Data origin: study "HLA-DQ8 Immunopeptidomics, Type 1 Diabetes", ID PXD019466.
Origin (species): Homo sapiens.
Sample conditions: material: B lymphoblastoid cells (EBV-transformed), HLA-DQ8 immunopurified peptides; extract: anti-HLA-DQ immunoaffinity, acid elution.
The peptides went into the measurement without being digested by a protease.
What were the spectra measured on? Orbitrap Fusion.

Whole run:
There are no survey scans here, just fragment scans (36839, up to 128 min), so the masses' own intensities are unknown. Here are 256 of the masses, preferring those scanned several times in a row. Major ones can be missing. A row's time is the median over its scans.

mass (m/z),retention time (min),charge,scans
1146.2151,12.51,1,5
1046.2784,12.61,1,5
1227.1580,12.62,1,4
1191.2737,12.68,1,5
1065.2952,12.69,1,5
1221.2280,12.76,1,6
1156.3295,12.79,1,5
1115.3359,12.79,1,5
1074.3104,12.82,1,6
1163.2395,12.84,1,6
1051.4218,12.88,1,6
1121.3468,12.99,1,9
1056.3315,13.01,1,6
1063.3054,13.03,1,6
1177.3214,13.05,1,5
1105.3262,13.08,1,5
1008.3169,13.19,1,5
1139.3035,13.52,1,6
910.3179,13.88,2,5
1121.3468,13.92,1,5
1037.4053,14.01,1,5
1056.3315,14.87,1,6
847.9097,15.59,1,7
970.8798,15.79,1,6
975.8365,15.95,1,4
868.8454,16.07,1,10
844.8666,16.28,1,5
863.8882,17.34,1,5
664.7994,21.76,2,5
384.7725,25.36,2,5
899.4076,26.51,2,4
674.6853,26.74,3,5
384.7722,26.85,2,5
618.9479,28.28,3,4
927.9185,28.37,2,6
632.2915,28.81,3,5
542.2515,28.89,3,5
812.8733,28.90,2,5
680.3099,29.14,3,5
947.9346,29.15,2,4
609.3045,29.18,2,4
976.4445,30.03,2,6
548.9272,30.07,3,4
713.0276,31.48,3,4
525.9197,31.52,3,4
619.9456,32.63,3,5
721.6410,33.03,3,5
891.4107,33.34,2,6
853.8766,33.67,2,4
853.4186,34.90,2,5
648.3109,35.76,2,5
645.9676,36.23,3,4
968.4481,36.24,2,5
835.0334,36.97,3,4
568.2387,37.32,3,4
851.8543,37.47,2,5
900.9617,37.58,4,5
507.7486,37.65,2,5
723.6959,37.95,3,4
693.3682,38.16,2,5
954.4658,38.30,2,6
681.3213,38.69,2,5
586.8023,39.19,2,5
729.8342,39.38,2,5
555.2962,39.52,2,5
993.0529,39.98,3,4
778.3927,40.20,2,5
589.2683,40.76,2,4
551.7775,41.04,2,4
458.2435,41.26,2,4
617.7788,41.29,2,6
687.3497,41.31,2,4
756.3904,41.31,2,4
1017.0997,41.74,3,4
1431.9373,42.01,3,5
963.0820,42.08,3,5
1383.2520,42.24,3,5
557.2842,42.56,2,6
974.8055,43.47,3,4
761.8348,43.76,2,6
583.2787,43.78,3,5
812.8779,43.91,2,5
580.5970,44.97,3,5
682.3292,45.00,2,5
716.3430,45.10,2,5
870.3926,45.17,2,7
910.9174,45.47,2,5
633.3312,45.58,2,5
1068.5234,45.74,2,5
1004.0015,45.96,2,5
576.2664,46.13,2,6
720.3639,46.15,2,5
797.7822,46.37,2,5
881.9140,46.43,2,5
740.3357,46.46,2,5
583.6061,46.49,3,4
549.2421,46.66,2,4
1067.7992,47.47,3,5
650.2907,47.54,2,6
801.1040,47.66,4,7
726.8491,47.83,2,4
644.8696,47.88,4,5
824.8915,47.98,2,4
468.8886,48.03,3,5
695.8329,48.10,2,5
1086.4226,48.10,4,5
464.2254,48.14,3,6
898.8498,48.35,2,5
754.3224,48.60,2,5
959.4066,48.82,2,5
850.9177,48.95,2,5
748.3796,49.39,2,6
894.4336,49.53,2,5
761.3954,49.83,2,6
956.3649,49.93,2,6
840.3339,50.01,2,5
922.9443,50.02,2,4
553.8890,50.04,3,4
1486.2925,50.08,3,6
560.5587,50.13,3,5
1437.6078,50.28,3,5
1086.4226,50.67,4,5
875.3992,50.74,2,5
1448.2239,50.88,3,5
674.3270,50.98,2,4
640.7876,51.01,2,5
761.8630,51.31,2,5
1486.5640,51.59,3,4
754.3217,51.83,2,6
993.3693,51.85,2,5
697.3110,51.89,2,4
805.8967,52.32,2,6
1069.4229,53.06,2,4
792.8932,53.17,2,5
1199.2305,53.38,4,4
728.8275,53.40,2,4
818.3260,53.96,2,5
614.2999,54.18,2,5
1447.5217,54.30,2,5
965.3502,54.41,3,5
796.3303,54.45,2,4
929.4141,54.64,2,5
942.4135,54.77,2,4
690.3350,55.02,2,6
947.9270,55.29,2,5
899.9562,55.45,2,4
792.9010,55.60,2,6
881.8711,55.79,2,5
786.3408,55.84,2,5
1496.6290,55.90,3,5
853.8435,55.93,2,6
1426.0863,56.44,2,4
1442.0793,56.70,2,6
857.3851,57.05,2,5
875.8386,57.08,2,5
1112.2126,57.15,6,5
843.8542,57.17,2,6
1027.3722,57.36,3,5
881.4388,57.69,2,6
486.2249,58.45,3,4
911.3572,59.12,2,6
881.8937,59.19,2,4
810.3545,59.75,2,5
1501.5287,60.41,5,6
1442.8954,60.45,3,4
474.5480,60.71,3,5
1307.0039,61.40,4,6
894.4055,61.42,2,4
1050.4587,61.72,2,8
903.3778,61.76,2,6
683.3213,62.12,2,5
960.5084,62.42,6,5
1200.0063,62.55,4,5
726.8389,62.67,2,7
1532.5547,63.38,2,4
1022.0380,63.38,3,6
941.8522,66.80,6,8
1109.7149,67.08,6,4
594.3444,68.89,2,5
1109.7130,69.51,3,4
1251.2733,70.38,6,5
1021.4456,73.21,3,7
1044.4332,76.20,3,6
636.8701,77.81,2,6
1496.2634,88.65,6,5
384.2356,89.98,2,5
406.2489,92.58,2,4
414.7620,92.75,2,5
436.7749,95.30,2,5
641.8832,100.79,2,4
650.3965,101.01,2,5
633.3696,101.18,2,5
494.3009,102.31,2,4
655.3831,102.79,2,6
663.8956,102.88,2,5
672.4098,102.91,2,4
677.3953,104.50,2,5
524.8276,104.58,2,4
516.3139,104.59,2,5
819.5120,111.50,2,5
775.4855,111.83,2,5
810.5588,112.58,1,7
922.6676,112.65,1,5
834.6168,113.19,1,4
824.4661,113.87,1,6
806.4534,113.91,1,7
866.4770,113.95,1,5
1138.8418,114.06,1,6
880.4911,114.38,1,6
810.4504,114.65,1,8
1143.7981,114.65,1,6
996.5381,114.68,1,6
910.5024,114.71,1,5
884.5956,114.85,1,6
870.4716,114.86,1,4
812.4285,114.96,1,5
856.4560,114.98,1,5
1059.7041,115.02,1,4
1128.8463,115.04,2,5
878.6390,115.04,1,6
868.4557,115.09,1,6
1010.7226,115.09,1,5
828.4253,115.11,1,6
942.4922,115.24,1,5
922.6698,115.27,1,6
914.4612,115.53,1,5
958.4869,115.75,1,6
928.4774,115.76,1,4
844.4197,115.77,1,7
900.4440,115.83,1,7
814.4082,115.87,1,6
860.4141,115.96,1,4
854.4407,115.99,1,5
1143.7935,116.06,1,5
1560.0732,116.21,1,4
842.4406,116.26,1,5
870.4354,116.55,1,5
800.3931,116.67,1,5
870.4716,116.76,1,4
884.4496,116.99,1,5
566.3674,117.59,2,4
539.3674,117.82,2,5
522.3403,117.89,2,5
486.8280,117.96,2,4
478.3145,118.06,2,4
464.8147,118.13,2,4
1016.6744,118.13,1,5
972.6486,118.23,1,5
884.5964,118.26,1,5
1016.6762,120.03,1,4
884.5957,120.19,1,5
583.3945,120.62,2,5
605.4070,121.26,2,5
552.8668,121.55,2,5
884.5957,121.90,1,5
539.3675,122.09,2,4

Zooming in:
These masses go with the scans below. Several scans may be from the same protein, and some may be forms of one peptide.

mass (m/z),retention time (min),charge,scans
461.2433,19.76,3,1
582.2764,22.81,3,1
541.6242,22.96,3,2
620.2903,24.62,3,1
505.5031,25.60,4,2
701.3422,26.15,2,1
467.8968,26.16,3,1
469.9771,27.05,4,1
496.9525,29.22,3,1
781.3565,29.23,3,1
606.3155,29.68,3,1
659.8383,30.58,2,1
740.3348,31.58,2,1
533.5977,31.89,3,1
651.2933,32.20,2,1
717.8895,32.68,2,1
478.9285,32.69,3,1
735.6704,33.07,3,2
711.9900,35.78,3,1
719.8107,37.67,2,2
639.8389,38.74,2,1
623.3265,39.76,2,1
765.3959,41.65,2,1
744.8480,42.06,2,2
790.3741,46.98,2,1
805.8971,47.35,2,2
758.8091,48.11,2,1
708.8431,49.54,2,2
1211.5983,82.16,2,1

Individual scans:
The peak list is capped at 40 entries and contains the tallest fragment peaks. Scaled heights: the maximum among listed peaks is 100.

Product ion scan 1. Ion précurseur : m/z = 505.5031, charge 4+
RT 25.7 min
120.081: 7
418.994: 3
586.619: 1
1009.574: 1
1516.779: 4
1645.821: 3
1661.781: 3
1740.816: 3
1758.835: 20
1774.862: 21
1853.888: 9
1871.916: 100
Interpreted peaks:
m/z 1516.779: y13
m/z 1645.821: y14
m/z 1774.862: y15
m/z 1871.916: y16
m/z 1853.888: y16-H2O
m/z 120.081: immonium F
Best match: FPEEERGERSAEEKGRL - high

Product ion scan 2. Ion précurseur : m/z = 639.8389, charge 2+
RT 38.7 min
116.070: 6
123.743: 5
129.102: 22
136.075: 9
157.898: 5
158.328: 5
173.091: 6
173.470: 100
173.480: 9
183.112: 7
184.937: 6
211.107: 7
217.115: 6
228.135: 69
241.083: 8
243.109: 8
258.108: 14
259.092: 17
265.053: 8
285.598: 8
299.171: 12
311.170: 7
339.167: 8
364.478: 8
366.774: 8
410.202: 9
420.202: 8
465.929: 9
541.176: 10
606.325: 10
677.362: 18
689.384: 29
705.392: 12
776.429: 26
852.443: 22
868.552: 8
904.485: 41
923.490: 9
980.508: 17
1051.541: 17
Interpreted peaks:
m/z 689.384: y6
m/z 852.443: y7
m/z 923.490: y8
m/z 980.508: y9
m/z 1051.541: y10
m/z 228.135: b2
m/z 299.171: b3
m/z 904.485: b9
m/z 258.108: y2-H2O
m/z 259.092: y2-NH3
m/z 211.107: b2-NH3
m/z 339.167: b4-NH3
m/z 410.202: b5-NH3
m/z 243.109: int NAG
m/z 136.075: immonium Y
Best match: LNAGAYSKVVQE - very high

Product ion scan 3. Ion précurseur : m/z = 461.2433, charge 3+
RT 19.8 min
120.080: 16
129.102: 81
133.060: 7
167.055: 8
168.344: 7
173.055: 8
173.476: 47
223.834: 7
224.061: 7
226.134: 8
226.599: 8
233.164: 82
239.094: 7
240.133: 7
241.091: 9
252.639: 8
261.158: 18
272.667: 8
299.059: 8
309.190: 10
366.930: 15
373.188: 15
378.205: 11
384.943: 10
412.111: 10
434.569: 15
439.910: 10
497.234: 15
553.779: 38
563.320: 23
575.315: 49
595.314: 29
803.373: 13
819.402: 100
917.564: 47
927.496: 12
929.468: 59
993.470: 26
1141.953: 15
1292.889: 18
Interpreted peaks:
m/z 133.060: y1
m/z 575.315: y5
m/z 819.402: y7
m/z 993.470: y9
m/z 497.234: y9 2+
m/z 553.779: y10 2+
m/z 563.320: b5
m/z 173.055: y2-NH3
m/z 929.468: y9-CH4SO
m/z 439.910: p-CH4SO 3+
m/z 373.188: int PM[+15.9949]K
m/z 120.080: immonium F
Best match: KFISSPM[+15.9949]KEKGN - high

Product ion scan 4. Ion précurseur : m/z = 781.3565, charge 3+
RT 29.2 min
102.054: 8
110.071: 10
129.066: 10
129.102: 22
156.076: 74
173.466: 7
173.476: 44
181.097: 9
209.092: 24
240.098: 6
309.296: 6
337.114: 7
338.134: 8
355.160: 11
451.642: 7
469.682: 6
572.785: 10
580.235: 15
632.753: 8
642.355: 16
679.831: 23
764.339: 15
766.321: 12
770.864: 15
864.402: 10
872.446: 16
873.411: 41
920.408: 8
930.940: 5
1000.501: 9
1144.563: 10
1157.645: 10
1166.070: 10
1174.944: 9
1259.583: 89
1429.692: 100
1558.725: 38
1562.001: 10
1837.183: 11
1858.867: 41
Interpreted peaks:
m/z 156.076: y1
m/z 642.355: y5
m/z 872.446: y7
m/z 1000.501: y8
m/z 1144.563: y10
m/z 572.785: y10 2+
m/z 1259.583: y11
m/z 679.831: y12 2+
m/z 1429.692: y13
m/z 1558.725: y14
m/z 1858.867: y16
m/z 770.864: y14-H2O 2+
m/z 864.402: y15-NH3 2+
m/z 209.092: b2-H2O
m/z 338.134: b3-H2O
m/z 580.235: b5-H2O
m/z 766.321: b6-H2O
m/z 102.054: a1
m/z 355.160: int PEQ
m/z 110.071: immonium H
Best match: EPEQNWEAVDGSQTETEKKH - very high

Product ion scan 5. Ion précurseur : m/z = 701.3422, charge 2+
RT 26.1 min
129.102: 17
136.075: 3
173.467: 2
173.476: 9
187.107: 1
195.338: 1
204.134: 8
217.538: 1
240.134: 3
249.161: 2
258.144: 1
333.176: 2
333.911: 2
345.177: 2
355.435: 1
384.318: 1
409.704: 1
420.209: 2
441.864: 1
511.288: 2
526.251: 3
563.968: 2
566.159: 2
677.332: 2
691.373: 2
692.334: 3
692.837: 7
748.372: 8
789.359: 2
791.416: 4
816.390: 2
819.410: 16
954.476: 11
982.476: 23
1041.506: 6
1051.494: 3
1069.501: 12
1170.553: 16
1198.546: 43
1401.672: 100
Interpreted peaks:
m/z 204.134: y2
m/z 333.176: y3
m/z 420.209: y4
m/z 677.332: b7
m/z 748.372: b8
m/z 819.410: b9
m/z 982.476: b10
m/z 1069.501: b11
m/z 1198.546: b12
m/z 187.107: y2-NH3
m/z 1051.494: b11-H2O
m/z 526.251: b11-H2O 2+
m/z 791.416: a9
m/z 954.476: a10
m/z 1041.506: a11
m/z 1170.553: a12
m/z 692.334: p-H2O 2+
m/z 1401.672: p
m/z 240.134: int EK-H2O
m/z 258.144: int EK
m/z 345.177: int SEK
m/z 136.075: immonium Y
Best match: SGRAGFTAAYSEKG - high

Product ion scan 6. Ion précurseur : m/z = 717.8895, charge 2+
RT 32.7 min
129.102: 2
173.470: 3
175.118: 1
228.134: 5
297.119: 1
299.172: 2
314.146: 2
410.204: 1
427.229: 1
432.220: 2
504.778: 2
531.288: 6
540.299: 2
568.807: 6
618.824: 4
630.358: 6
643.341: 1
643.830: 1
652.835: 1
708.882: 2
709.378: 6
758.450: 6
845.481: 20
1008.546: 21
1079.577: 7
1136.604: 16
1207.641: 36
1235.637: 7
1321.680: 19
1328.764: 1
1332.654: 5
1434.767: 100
Relative to scan 2, this peptide measures about 156.10 Da heavier. Recurring here: scan 2's b2 and b3. Shifted by that mass: scan 2's y6 to 845.481 (y7 here), y7 to 1008.546 (y8 here), y8 to 1079.577 (y9 here), y9 to 1136.604 (y10 here), y10 to 1207.641 (y11 here).
Interpreted peaks:
m/z 175.118: y1
m/z 432.220: y3
m/z 531.288: y4
m/z 630.358: y5
m/z 758.450: y6
m/z 845.481: y7
m/z 1008.546: y8
m/z 504.778: y8 2+
m/z 1079.577: y9
m/z 540.299: y9 2+
m/z 1136.604: y10
m/z 568.807: y10 2+
m/z 1207.641: y11
m/z 1321.680: y12
m/z 228.134: b2
m/z 299.172: b3
m/z 427.229: b5
m/z 652.835: y12-NH3 2+
m/z 410.204: b5-NH3
m/z 708.882: p-H2O 2+
m/z 709.378: p-NH3 2+
m/z 1434.767: p
m/z 314.146: int NAGA
Best match: LNAGAYSKVVQER - very high

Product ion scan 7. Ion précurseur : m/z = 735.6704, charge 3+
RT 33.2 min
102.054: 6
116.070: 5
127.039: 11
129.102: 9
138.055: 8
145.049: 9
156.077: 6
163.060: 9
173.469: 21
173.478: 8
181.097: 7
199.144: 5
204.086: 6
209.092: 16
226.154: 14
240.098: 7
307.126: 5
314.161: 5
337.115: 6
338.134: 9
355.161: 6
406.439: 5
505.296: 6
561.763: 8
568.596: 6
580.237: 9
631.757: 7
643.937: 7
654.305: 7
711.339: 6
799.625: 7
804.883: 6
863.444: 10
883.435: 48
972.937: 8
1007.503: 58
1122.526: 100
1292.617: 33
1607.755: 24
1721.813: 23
Against scan 4, the neutral mass is about 137.06 Da lighter. Shifted by that mass: that scan's y5 to 505.296 (y4 here), y8 to 863.444 (y7 here), y10 to 1007.503 (y9 here), y11 to 1122.526 (y10 here), y13 to 1292.617 (y12 here).
Interpreted peaks:
m/z 505.296: y4
m/z 863.444: y7
m/z 1007.503: y9
m/z 1122.526: y10
m/z 561.763: y10 2+
m/z 1292.617: y12
m/z 711.339: y13 2+
m/z 1607.755: y14
m/z 1721.813: y15
m/z 129.102: y1-H2O
m/z 209.092: b2-H2O
m/z 338.134: b3-H2O
m/z 580.237: b5-H2O
m/z 102.054: a1
m/z 355.161: int PEQ
Best match: EPEQNWEAVDGSQTETEKK - high

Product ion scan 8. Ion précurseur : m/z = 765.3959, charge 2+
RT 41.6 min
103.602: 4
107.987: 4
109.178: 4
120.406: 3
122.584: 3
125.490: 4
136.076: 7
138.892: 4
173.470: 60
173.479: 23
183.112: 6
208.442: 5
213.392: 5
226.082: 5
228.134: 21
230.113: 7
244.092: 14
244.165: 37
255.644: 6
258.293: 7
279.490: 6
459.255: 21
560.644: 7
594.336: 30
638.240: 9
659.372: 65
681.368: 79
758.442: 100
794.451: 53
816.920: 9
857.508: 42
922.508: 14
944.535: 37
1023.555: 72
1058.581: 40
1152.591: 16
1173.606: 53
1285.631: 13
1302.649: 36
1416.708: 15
Interpreted peaks:
m/z 244.165: y2
m/z 459.255: y4
m/z 659.372: y6
m/z 758.442: y7
m/z 857.508: y8
m/z 944.535: y9
m/z 1058.581: y10
m/z 1173.606: y11
m/z 1302.649: y12
m/z 1416.708: y13
m/z 228.134: b2
m/z 1285.631: y12-NH3
m/z 226.082: int NE-H2O
m/z 244.092: int NE
Best match: INEDNSVVSLSQPK - very high

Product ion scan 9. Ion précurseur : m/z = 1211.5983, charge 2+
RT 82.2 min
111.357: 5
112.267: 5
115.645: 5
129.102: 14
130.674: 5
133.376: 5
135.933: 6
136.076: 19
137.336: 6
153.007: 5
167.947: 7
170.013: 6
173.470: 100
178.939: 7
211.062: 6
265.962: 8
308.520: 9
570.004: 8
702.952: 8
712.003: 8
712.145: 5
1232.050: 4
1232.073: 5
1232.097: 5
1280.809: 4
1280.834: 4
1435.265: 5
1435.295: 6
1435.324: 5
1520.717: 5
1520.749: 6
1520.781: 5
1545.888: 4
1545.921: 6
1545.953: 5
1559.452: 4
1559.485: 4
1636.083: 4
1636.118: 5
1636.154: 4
Interpreted peaks: -
Best match: not identified

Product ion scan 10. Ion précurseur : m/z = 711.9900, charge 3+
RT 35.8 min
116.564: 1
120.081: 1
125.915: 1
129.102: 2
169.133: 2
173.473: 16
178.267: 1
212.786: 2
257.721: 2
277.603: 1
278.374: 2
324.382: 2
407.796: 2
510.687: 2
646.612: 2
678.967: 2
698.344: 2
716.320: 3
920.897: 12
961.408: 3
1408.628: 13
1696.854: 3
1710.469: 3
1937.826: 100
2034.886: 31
Interpreted peaks:
m/z 716.320: y6
m/z 1408.628: y12
m/z 920.897: y16 2+
m/z 1937.826: y17
m/z 646.612: y17 3+
m/z 2034.886: y18
m/z 678.967: y18 3+
m/z 169.133: a2
m/z 120.081: immonium F
Best match: VPPSTEDARSCQFPEEERG - high

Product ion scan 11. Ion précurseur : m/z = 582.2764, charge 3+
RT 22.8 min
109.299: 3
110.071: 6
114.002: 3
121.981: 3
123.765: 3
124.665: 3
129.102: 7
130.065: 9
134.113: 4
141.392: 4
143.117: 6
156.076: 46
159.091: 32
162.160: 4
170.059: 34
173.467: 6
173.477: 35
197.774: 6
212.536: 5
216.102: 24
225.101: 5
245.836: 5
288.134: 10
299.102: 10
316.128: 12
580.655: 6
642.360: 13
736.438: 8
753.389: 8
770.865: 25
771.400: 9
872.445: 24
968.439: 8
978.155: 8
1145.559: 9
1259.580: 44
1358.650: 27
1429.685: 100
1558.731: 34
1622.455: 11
Against scan 4, this peptide measures about 597.24 Da lighter. Recurring here: that scan's y1, y5, y7, y11, y13 and y14.
Interpreted peaks:
m/z 156.076: y1
m/z 642.360: y5
m/z 771.400: y6
m/z 872.445: y7
m/z 1259.580: y11
m/z 1358.650: y12
m/z 1429.685: y13
m/z 1558.731: y14
m/z 316.128: b2
m/z 753.389: y6-H2O
m/z 770.865: y14-H2O 2+
m/z 288.134: a2
m/z 110.071: immonium H
m/z 159.091: immonium W
Best match: WEAVDGSQTETEKKH - very high

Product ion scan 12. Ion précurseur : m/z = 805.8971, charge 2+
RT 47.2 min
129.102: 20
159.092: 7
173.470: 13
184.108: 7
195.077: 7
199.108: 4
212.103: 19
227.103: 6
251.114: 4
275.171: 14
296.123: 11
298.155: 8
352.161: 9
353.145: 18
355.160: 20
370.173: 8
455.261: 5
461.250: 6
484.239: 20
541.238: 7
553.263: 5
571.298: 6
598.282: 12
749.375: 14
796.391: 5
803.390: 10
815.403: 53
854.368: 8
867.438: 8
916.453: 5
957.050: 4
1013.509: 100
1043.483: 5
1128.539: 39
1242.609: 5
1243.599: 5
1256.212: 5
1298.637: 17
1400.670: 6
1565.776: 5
Interpreted peaks:
m/z 275.171: y2
m/z 461.250: y3
m/z 815.403: y6
m/z 916.453: y7
m/z 1013.509: y8
m/z 1128.539: y9
m/z 1298.637: y11
m/z 212.103: b2
m/z 370.173: b4
m/z 598.282: b6
m/z 796.391: b8
m/z 571.298: y4-H2O
m/z 195.077: b2-NH3
m/z 296.123: b3-NH3
m/z 352.161: b4-H2O
m/z 353.145: b4-NH3
m/z 184.108: a2
m/z 199.108: int PT
m/z 227.103: int PE
m/z 355.160: int PEQ
m/z 484.239: int PTGID
m/z 541.238: int PEQW
m/z 553.263: int PTPEQ
m/z 159.092: immonium W
Best match: NPTGIDPTPEQWKQ - very high

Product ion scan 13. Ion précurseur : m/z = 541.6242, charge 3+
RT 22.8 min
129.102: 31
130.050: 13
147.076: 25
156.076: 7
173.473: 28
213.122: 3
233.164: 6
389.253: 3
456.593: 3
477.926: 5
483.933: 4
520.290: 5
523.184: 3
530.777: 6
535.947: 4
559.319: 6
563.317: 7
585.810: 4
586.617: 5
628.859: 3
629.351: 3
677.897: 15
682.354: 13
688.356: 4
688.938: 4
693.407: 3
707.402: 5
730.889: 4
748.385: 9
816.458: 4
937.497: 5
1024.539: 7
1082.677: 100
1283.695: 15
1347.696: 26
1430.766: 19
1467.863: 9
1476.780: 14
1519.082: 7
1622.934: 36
Interpreted peaks:
m/z 147.076: y1
m/z 559.319: y5
m/z 688.356: y6
m/z 816.458: y7
m/z 530.777: y9 2+
m/z 1347.696: y12
m/z 389.253: b3
m/z 563.317: b5
m/z 682.354: b12 2+
m/z 1476.780: b13
m/z 130.050: y1-NH3
m/z 1283.695: y12-CH4SO
m/z 1430.766: y13-CH4SO
m/z 520.290: p-CH4SO 3+
m/z 535.947: p-NH3 3+
Best match: KFISSPM[+15.9949]KEKGNIQ - very high

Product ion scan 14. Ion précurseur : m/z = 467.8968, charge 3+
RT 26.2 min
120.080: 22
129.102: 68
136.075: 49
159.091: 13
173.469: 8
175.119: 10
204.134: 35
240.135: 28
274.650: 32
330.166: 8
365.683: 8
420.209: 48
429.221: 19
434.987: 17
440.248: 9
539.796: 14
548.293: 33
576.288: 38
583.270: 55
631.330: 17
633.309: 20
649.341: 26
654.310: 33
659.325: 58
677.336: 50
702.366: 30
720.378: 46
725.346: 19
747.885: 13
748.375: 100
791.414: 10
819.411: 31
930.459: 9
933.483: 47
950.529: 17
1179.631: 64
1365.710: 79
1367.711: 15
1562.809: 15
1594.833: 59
The same neutral mass as scan 5, at another charge and at about the same time. The peaks in common include scan 5's b7, b8, b9, y2 and y4.
Interpreted peaks:
m/z 204.134: y2
m/z 420.209: y4
m/z 583.270: y5
m/z 654.310: y6
m/z 725.346: y7
m/z 429.221: b5
m/z 576.288: b6
m/z 677.336: b7
m/z 748.375: b8
m/z 819.411: b9
m/z 659.325: b7-H2O
m/z 330.166: b7-H2O 2+
m/z 365.683: b8-H2O 2+
m/z 548.293: a6
m/z 649.341: a7
m/z 720.378: a8
m/z 791.414: a9
m/z 120.080: immonium F
m/z 136.075: immonium Y
Best match: SGRAGFTAAYSEKG - very high

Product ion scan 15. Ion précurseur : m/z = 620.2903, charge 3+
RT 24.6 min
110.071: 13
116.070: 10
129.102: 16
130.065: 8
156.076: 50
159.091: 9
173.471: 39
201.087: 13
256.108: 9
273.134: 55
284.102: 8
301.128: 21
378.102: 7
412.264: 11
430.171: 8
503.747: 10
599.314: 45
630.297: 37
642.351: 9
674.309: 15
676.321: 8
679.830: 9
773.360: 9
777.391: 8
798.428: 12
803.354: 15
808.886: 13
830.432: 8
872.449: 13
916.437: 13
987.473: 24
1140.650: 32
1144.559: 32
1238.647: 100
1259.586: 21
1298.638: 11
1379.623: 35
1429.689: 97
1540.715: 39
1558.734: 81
Relative to scan 11, this peptide measures about 114.04 Da heavier. Recurring here: that scan's y1, y5, y7, y11, y13 and y14. Moved by the same mass: scan 11's b2 to 430.171 (b3 here).
Interpreted peaks:
m/z 156.076: y1
m/z 412.264: y3
m/z 642.351: y5
m/z 872.449: y7
m/z 1144.559: y10
m/z 1259.586: y11
m/z 630.297: y11 2+
m/z 679.830: y12 2+
m/z 1429.689: y13
m/z 1558.734: y14
m/z 301.128: b2
m/z 430.171: b3
m/z 1540.715: y14-H2O
m/z 284.102: b2-NH3
m/z 273.134: a2
m/z 110.071: immonium H
m/z 159.091: immonium W
Best match: NWEAVDGSQTETEKKH - very high
Likely interfering peptide: AEQM[+15.9949]RKIALESEGRPE, 3+, precursor 620.65. Ions: b2 201.087, y6 674.309, y7 803.354, y8 916.437, y9 987.473

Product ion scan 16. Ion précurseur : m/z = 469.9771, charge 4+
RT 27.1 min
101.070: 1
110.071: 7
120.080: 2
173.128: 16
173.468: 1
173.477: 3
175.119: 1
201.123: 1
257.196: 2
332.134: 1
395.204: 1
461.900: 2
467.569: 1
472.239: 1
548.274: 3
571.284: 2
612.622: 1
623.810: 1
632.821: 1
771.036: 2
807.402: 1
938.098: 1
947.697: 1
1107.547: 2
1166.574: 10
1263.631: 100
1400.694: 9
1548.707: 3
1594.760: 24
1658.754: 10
Interpreted peaks:
m/z 175.119: y1
m/z 548.274: y8 2+
m/z 1166.574: y9
m/z 1263.631: y10
m/z 1400.694: y11
m/z 467.569: y11 3+
m/z 201.123: b2
m/z 623.810: y10-NH3 2+
m/z 1658.754: y13-H2O
m/z 173.128: a2
m/z 110.071: immonium H
Best match: TVEM[+15.9949]HPAYTEEELRR - high

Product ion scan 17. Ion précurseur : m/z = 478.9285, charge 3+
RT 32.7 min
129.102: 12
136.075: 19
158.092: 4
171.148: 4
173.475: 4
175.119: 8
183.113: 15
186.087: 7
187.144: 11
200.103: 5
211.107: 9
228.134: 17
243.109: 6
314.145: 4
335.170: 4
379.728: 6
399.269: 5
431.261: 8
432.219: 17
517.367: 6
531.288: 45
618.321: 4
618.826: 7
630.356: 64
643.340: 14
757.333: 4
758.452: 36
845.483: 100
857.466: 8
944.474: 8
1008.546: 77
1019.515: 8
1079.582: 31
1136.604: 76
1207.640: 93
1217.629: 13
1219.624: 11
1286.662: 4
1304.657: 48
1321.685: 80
Same neutral mass as scan 6, at another charge and at about the same time. The peaks in common include that scan's y5, y6, y7, y8, y9, y10, y11 and y12.
Interpreted peaks:
m/z 175.119: y1
m/z 432.219: y3
m/z 531.288: y4
m/z 630.356: y5
m/z 758.452: y6
m/z 379.728: y6 2+
m/z 845.483: y7
m/z 1008.546: y8
m/z 1079.582: y9
m/z 1136.604: y10
m/z 1207.640: y11
m/z 1321.685: y12
m/z 228.134: b2
m/z 158.092: y1-NH3
m/z 1304.657: y12-NH3
m/z 211.107: b2-NH3
m/z 186.087: int NA
m/z 200.103: int AGA
m/z 243.109: int NAG
m/z 314.145: int NAGA
m/z 136.075: immonium Y
Best match: LNAGAYSKVVQER - very high

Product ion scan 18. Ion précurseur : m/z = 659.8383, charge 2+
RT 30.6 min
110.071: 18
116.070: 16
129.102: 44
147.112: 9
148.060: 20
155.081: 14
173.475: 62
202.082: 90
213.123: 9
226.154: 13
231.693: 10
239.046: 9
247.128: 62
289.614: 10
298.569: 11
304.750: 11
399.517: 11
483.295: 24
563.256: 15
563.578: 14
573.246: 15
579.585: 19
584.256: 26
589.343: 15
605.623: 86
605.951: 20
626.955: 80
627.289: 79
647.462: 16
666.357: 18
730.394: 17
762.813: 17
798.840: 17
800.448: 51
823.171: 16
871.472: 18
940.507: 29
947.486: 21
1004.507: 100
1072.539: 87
Interpreted peaks:
m/z 148.060: y1
m/z 247.128: y2
m/z 800.448: y8
m/z 947.486: y9
m/z 1004.507: y10
m/z 202.082: b2
m/z 1072.539: b11
m/z 940.507: y10-CH4SO
Best match: SNLGM[+15.9949]AKTGPVVE - very high

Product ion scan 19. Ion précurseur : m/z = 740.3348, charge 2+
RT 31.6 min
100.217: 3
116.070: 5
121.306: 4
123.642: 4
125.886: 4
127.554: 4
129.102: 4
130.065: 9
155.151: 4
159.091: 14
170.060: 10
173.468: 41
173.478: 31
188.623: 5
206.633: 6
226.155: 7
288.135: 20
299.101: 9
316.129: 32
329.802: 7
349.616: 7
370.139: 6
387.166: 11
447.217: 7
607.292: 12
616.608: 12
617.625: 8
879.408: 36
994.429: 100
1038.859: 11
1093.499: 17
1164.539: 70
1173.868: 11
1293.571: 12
Relative to scan 11, the neutral mass is about 265.15 Da lighter. Shared peaks include scan 11's b2. Shifted by that mass: scan 11's y7 to 607.292 (y5 here), y11 to 994.429 (y9 here), y12 to 1093.499 (y10 here), y13 to 1164.539 (y11 here), y14 to 1293.571 (y12 here).
Interpreted peaks:
m/z 607.292: y5
m/z 879.408: y8
m/z 994.429: y9
m/z 1093.499: y10
m/z 1164.539: y11
m/z 1293.571: y12
m/z 316.129: b2
m/z 387.166: b3
m/z 129.102: y1-H2O
m/z 288.135: a2
m/z 159.091: immonium W
Best match: WEAVDGSQTETEK - very high

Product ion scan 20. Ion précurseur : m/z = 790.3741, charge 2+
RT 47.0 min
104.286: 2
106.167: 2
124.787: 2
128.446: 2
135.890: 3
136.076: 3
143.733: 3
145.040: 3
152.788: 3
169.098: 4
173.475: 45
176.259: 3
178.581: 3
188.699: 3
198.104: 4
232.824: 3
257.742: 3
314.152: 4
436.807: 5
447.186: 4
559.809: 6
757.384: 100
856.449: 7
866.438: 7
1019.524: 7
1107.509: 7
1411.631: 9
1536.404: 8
Interpreted peaks:
m/z 757.384: y7
m/z 856.449: y8
m/z 1019.524: y9
m/z 1411.631: y12
m/z 169.098: b2
m/z 447.186: b4
m/z 314.152: b3-H2O
m/z 136.076: immonium Y
Best match: APYDNYVPSAPERT - high

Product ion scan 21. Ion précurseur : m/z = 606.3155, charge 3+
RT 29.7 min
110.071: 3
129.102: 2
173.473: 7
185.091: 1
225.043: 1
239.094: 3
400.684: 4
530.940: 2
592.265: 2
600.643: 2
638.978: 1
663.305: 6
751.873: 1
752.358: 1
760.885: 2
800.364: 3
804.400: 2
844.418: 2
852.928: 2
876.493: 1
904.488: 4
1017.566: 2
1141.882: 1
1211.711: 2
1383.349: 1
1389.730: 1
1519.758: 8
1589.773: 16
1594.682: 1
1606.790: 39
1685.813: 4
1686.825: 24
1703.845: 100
Interpreted peaks:
m/z 592.265: y5
m/z 663.305: y6
m/z 800.364: y7
m/z 400.684: y7 2+
m/z 1519.758: y13
m/z 1606.790: y14
m/z 1703.845: y15
m/z 1017.566: b9
m/z 751.873: y13-NH3 2+
m/z 1589.773: y14-NH3
m/z 1685.813: y15-H2O
m/z 1686.825: y15-NH3
m/z 600.643: p-NH3 3+
m/z 185.091: int PS
m/z 110.071: immonium H
Best match: LPSYIRSTVHASRESN - high

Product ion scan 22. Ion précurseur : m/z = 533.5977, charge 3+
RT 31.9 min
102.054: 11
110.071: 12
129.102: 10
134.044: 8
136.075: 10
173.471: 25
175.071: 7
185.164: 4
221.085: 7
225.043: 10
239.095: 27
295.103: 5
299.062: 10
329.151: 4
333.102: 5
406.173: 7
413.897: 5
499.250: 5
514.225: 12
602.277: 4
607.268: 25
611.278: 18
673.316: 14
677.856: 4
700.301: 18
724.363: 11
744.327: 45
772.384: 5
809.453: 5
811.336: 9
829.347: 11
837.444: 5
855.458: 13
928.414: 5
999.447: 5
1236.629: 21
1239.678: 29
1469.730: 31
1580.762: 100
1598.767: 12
Interpreted peaks:
m/z 607.268: y5
m/z 744.327: y6
m/z 1239.678: y10
m/z 413.897: y10 3+
m/z 677.856: y11 2+
m/z 1469.730: y12
m/z 855.458: b7
m/z 175.071: y2-H2O
m/z 611.278: b5-H2O
m/z 724.363: b6-H2O
m/z 837.444: b7-H2O
m/z 102.054: a1
m/z 1598.767: p
m/z 110.071: immonium H
Best match: EDDLRLIHERESS - high

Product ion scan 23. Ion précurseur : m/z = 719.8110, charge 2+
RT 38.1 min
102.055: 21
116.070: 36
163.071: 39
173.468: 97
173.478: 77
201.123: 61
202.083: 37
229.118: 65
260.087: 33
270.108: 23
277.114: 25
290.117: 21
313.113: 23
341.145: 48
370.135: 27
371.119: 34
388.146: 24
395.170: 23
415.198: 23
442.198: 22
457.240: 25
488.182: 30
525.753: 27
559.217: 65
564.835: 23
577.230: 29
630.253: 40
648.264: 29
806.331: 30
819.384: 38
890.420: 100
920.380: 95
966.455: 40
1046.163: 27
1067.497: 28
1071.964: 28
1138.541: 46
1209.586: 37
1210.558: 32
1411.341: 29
Interpreted peaks:
m/z 163.071: y2
m/z 277.114: y3
m/z 577.230: b6
m/z 648.264: b7
m/z 806.331: b9
m/z 920.380: b10
m/z 260.087: y3-NH3
m/z 388.146: y4-H2O
m/z 270.108: b3-H2O
m/z 341.145: b4-H2O
m/z 488.182: b5-H2O
m/z 559.217: b6-H2O
m/z 630.253: b7-H2O
m/z 102.055: a1
m/z 290.117: int AAM[+15.9949]
Best match: ESAAM[+15.9949]AASANIENSG - high

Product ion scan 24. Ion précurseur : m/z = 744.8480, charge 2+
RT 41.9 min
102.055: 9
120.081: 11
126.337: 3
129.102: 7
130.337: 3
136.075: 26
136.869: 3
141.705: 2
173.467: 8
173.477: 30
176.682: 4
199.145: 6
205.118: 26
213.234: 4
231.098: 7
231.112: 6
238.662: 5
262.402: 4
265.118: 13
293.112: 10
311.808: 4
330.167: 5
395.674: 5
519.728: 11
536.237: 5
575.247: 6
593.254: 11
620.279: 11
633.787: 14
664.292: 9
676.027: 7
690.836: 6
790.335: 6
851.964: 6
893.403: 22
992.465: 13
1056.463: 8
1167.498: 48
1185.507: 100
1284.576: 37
Interpreted peaks:
m/z 205.118: y2
m/z 293.112: b2
m/z 536.237: b4
m/z 664.292: b5
m/z 1056.463: b9
m/z 1185.507: b10
m/z 593.254: b10 2+
m/z 1284.576: b11
m/z 790.335: b7-H2O
m/z 395.674: b7-H2O 2+
m/z 519.728: b9-H2O 2+
m/z 1167.498: b10-H2O
m/z 633.787: b11-H2O 2+
m/z 265.118: a2
m/z 199.145: int VV
m/z 231.098: int TE
m/z 330.167: int TEV
m/z 102.055: immonium E
m/z 120.081: immonium F
m/z 136.075: immonium Y
Best match: YEKDQGSFTEVVS - very high

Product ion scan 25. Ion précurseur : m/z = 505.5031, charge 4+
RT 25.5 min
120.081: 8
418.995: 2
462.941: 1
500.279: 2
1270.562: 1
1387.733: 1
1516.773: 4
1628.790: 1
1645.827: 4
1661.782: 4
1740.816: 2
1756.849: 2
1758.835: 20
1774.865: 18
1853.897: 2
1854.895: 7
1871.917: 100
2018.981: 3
Same precursor as scan 1 and at about the same time. The peaks in common include scan 1's y13, y14, y15 and y16.
Interpreted peaks:
m/z 1387.733: y12
m/z 1516.773: y13
m/z 1645.827: y14
m/z 1774.865: y15
m/z 1871.917: y16
m/z 1628.790: y14-NH3
m/z 1756.849: y15-H2O
m/z 1853.897: y16-H2O
m/z 1854.895: y16-NH3
m/z 1270.562: b11-H2O
m/z 2018.981: p
m/z 120.081: immonium F
Best match: FPEEERGERSAEEKGRL - high

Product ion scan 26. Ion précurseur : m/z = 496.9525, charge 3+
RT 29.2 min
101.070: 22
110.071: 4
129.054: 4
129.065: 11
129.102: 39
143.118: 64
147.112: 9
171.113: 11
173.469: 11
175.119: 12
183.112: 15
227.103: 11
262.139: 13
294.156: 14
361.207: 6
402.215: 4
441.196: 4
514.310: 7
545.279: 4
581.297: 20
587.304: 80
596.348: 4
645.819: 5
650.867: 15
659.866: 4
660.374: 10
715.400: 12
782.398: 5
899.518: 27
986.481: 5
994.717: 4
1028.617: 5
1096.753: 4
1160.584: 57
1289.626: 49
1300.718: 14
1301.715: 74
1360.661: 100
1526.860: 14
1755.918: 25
Interpreted peaks:
m/z 147.112: y1
m/z 262.139: y2
m/z 361.207: y3
m/z 587.304: y5
m/z 294.156: y5 2+
m/z 715.400: y6
m/z 899.518: y8
m/z 514.310: y9 2+
m/z 659.866: y11 2+
m/z 171.113: b2
m/z 129.102: y1-H2O
m/z 1300.718: y11-H2O
m/z 1301.715: y11-NH3
m/z 650.867: y11-H2O 2+
m/z 143.118: a2
m/z 227.103: int PE
m/z 441.196: int PEVD
m/z 101.070: immonium Q
Best match: GIQYKALKPEVDK - very high

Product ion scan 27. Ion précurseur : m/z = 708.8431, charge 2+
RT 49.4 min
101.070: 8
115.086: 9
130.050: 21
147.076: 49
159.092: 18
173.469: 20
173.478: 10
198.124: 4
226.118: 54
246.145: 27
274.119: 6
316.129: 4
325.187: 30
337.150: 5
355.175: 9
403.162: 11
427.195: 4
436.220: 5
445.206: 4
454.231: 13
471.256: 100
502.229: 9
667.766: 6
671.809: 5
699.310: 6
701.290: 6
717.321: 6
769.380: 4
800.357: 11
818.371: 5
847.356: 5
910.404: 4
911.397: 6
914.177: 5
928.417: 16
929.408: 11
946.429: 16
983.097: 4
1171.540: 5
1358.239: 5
Interpreted peaks:
m/z 147.076: y1
m/z 246.145: y2
m/z 471.256: y4
m/z 502.229: b4
m/z 717.321: b6
m/z 818.371: b7
m/z 946.429: b8
m/z 1171.540: b10
m/z 130.050: y1-NH3
m/z 454.231: y4-NH3
m/z 355.175: b3-H2O
m/z 699.310: b6-H2O
m/z 800.357: b7-H2O
m/z 928.417: b8-H2O
m/z 929.408: b8-NH3
m/z 198.124: int QP-CO
m/z 226.118: int QP
m/z 274.119: int SW
m/z 316.129: int WE
m/z 325.187: int PQV
m/z 403.162: int SWE
m/z 445.206: int SQTQ
m/z 101.070: immonium Q
m/z 159.092: immonium W
Best match: VSWESQTQPQVQ - very high

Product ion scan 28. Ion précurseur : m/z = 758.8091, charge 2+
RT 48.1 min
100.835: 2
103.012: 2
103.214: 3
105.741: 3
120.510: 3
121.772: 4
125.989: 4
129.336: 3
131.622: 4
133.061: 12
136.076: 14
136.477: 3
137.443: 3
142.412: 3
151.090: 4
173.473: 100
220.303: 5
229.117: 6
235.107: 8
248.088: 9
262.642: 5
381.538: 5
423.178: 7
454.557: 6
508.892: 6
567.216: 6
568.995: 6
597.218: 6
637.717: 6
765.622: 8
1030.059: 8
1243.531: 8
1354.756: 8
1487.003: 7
Interpreted peaks:
m/z 133.061: y1
m/z 248.088: y2
m/z 597.218: y5
m/z 229.117: b2
m/z 136.076: immonium Y
Best match: VEYEEAQAYADDN - moderate

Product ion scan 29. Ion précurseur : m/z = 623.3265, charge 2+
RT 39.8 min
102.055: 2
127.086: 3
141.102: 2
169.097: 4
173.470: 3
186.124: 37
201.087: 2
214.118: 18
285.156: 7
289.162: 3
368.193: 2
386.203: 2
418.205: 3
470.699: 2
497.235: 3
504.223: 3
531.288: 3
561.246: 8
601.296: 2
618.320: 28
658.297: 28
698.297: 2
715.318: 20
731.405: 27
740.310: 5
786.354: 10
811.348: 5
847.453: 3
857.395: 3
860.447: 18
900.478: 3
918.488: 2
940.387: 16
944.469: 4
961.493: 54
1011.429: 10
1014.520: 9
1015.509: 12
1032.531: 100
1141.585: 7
Interpreted peaks:
m/z 731.405: y7
m/z 860.447: y8
m/z 961.493: y9
m/z 1032.531: y10
m/z 214.118: b2
m/z 285.156: b3
m/z 386.203: b4
m/z 944.469: y9-NH3
m/z 1014.520: y10-H2O
m/z 1015.509: y10-NH3
m/z 368.193: b4-H2O
m/z 497.235: b5-H2O
m/z 186.124: a2
m/z 102.055: immonium E
Best match: NVATETQLKGGQ - high
Likely interfering peptide: SPEPEAEAEAAAGPGPCER, 3+, precursor 623.28. Ions: y4 504.223, y5 561.246, y6 658.297, y7 715.318, b7 740.310, y8 786.354, b8 811.348, y9 857.395, b9 940.387, b10 1011.429

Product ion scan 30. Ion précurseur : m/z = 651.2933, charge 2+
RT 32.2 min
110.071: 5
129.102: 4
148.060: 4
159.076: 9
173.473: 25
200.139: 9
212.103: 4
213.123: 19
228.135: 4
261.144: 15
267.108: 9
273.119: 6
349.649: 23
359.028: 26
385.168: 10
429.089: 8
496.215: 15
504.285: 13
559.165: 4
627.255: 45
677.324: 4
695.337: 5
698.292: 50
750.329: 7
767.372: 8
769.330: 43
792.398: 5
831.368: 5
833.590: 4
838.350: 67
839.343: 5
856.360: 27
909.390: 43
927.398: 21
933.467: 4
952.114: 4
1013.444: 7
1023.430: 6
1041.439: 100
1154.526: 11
Interpreted peaks:
m/z 148.060: y1
m/z 261.144: y2
m/z 267.108: b2
m/z 496.215: b5
m/z 627.255: b6
m/z 698.292: b7
m/z 349.649: b7 2+
m/z 769.330: b8
m/z 385.168: b8 2+
m/z 856.360: b9
m/z 927.398: b10
m/z 1041.439: b11
m/z 1154.526: b12
m/z 838.350: b9-H2O
m/z 909.390: b10-H2O
m/z 1023.430: b11-H2O
m/z 1013.444: a11
m/z 159.076: int SA
m/z 200.139: int NI-CO
m/z 228.135: int NI
m/z 273.119: int SAN
m/z 110.071: immonium H
Best match: HESAAMAASANIE - very high

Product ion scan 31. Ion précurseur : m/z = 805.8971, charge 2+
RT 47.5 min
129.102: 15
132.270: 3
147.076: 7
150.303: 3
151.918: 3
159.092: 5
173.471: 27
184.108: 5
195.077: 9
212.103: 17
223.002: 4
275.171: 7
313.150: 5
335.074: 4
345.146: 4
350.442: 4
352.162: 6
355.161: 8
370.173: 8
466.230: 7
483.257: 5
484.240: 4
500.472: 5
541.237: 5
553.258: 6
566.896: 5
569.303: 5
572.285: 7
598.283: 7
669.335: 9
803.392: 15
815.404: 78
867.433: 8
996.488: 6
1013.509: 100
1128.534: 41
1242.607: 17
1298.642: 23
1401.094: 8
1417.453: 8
The same precursor as scan 12 and at about the same time. The peaks in common include scan 12's b2, b4, b6, y2, y6, y8, y9 and y11.
Interpreted peaks:
m/z 147.076: y1
m/z 275.171: y2
m/z 815.404: y6
m/z 1013.509: y8
m/z 1128.534: y9
m/z 1298.642: y11
m/z 212.103: b2
m/z 313.150: b3
m/z 370.173: b4
m/z 483.257: b5
m/z 598.283: b6
m/z 572.285: y4-NH3
m/z 996.488: y8-NH3
m/z 195.077: b2-NH3
m/z 352.162: b4-H2O
m/z 466.230: b5-NH3
m/z 184.108: a2
m/z 355.161: int PEQ
m/z 484.240: int PTGID
m/z 541.237: int PEQW
m/z 553.258: int PTPEQ
m/z 669.335: int PEQWK
m/z 159.092: immonium W
Best match: NPTGIDPTPEQWKQ - very high

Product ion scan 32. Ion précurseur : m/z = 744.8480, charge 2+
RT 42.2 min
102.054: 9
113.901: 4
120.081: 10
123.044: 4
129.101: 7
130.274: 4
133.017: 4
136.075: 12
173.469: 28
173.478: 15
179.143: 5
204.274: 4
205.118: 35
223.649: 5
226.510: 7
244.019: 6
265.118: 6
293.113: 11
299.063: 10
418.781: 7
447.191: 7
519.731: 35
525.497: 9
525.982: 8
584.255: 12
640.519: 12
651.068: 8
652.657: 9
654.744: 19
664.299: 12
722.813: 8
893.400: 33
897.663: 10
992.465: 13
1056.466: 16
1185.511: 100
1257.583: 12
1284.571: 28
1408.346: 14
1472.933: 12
The same precursor as scan 24 and at about the same time. Recurring here: that scan's b2, b5, b9, b10, b11 and y2.
Interpreted peaks:
m/z 205.118: y2
m/z 293.113: b2
m/z 664.299: b5
m/z 1056.466: b9
m/z 1185.511: b10
m/z 1284.571: b11
m/z 519.731: b9-H2O 2+
m/z 584.255: b10-H2O 2+
m/z 265.118: a2
m/z 102.054: immonium E
m/z 120.081: immonium F
m/z 136.075: immonium Y
Best match: YEKDQGSFTEVVS - high

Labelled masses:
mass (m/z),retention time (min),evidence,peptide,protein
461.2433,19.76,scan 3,KFISSPM[+15.9949]KEKGN,IGF2R
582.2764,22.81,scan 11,WEAVDGSQTETEKKH,IGF2R
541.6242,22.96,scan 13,KFISSPM[+15.9949]KEKGNIQ,IGF2R
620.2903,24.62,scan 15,NWEAVDGSQTETEKKH,IGF2R
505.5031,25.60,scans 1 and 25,FPEEERGERSAEEKGRL,TNFRSF18
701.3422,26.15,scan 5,SGRAGFTAAYSEKG,IGF2R
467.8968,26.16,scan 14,SGRAGFTAAYSEKG,IGF2R
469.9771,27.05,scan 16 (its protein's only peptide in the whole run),TVEM[+15.9949]HPAYTEEELRR,NUCB1 (rests on one peptide)
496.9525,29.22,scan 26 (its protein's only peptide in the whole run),GIQYKALKPEVDK,CTNNA1 (rests on one peptide)
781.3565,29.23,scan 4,EPEQNWEAVDGSQTETEKKH,IGF2R
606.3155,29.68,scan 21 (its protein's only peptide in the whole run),LPSYIRSTVHASRESN,HEG1 (rests on one peptide)
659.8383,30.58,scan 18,SNLGM[+15.9949]AKTGPVVE,IGF2R
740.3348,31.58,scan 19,WEAVDGSQTETEK,IGF2R
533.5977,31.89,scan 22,EDDLRLIHERESS,STX7
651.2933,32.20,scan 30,HESAAMAASANIE,TMEM123
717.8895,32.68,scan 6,LNAGAYSKVVQER,PPT1
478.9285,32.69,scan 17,LNAGAYSKVVQER,PPT1
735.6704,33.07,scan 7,EPEQNWEAVDGSQTETEKK,IGF2R
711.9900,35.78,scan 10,VPPSTEDARSCQFPEEERG,TNFRSF18
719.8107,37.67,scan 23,ESAAM[+15.9949]AASANIENSG,TMEM123
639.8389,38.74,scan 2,LNAGAYSKVVQE,PPT1
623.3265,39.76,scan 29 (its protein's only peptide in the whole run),NVATETQLKGGQ,LRIF1 (rests on one peptide)
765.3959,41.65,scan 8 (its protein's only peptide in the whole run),INEDNSVVSLSQPK,VCP (rests on one peptide)
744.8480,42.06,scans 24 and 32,YEKDQGSFTEVVS,IGF2R
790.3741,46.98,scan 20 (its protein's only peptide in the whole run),APYDNYVPSAPERT,PDGFRB (rests on one peptide)
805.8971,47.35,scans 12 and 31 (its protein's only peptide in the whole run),NPTGIDPTPEQWKQ,GOT1 (rests on one peptide)
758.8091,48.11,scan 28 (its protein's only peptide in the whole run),VEYEEAQAYADDN (uncertain),"RAB5B, if the peptide is right (rests on one peptide)"
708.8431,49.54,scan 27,VSWESQTQPQVQ,STX7
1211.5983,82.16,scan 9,no label,-

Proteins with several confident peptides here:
- Scans 1, 10 and 25: 2 peptides of Tumor necrosis factor receptor superfamily member 18 (TNFRSF18, Q9Y5U5). These scans cover residues 208-236 of its 241 residues.
- Scans 2, 6 and 17: 2 peptides of Palmitoyl-protein thioesterase 1 (PPT1, P50897). These scans cover residues 167-179 of its 306 residues.
- Scans 3, 4, 5, 7, 11, 13, 14, 15, 18, 19, 24 and 32: 10 peptides of Cation-independent mannose-6-phosphate receptor (IGF2R, P11717). These scans cover residues 494-513, 550-563, 834-846, 848-860 and 1533-1546 of its 2491 residues.
- Scans 22 and 27: 2 peptides of Syntaxin-7 (STX7, O15400). These scans cover residues 143-154 and 162-174 of its 261 residues.
- Scans 23 and 30: 2 peptides of Porimin (TMEM123, Q8N131). These scans cover residues 27-42 of its 208 residues.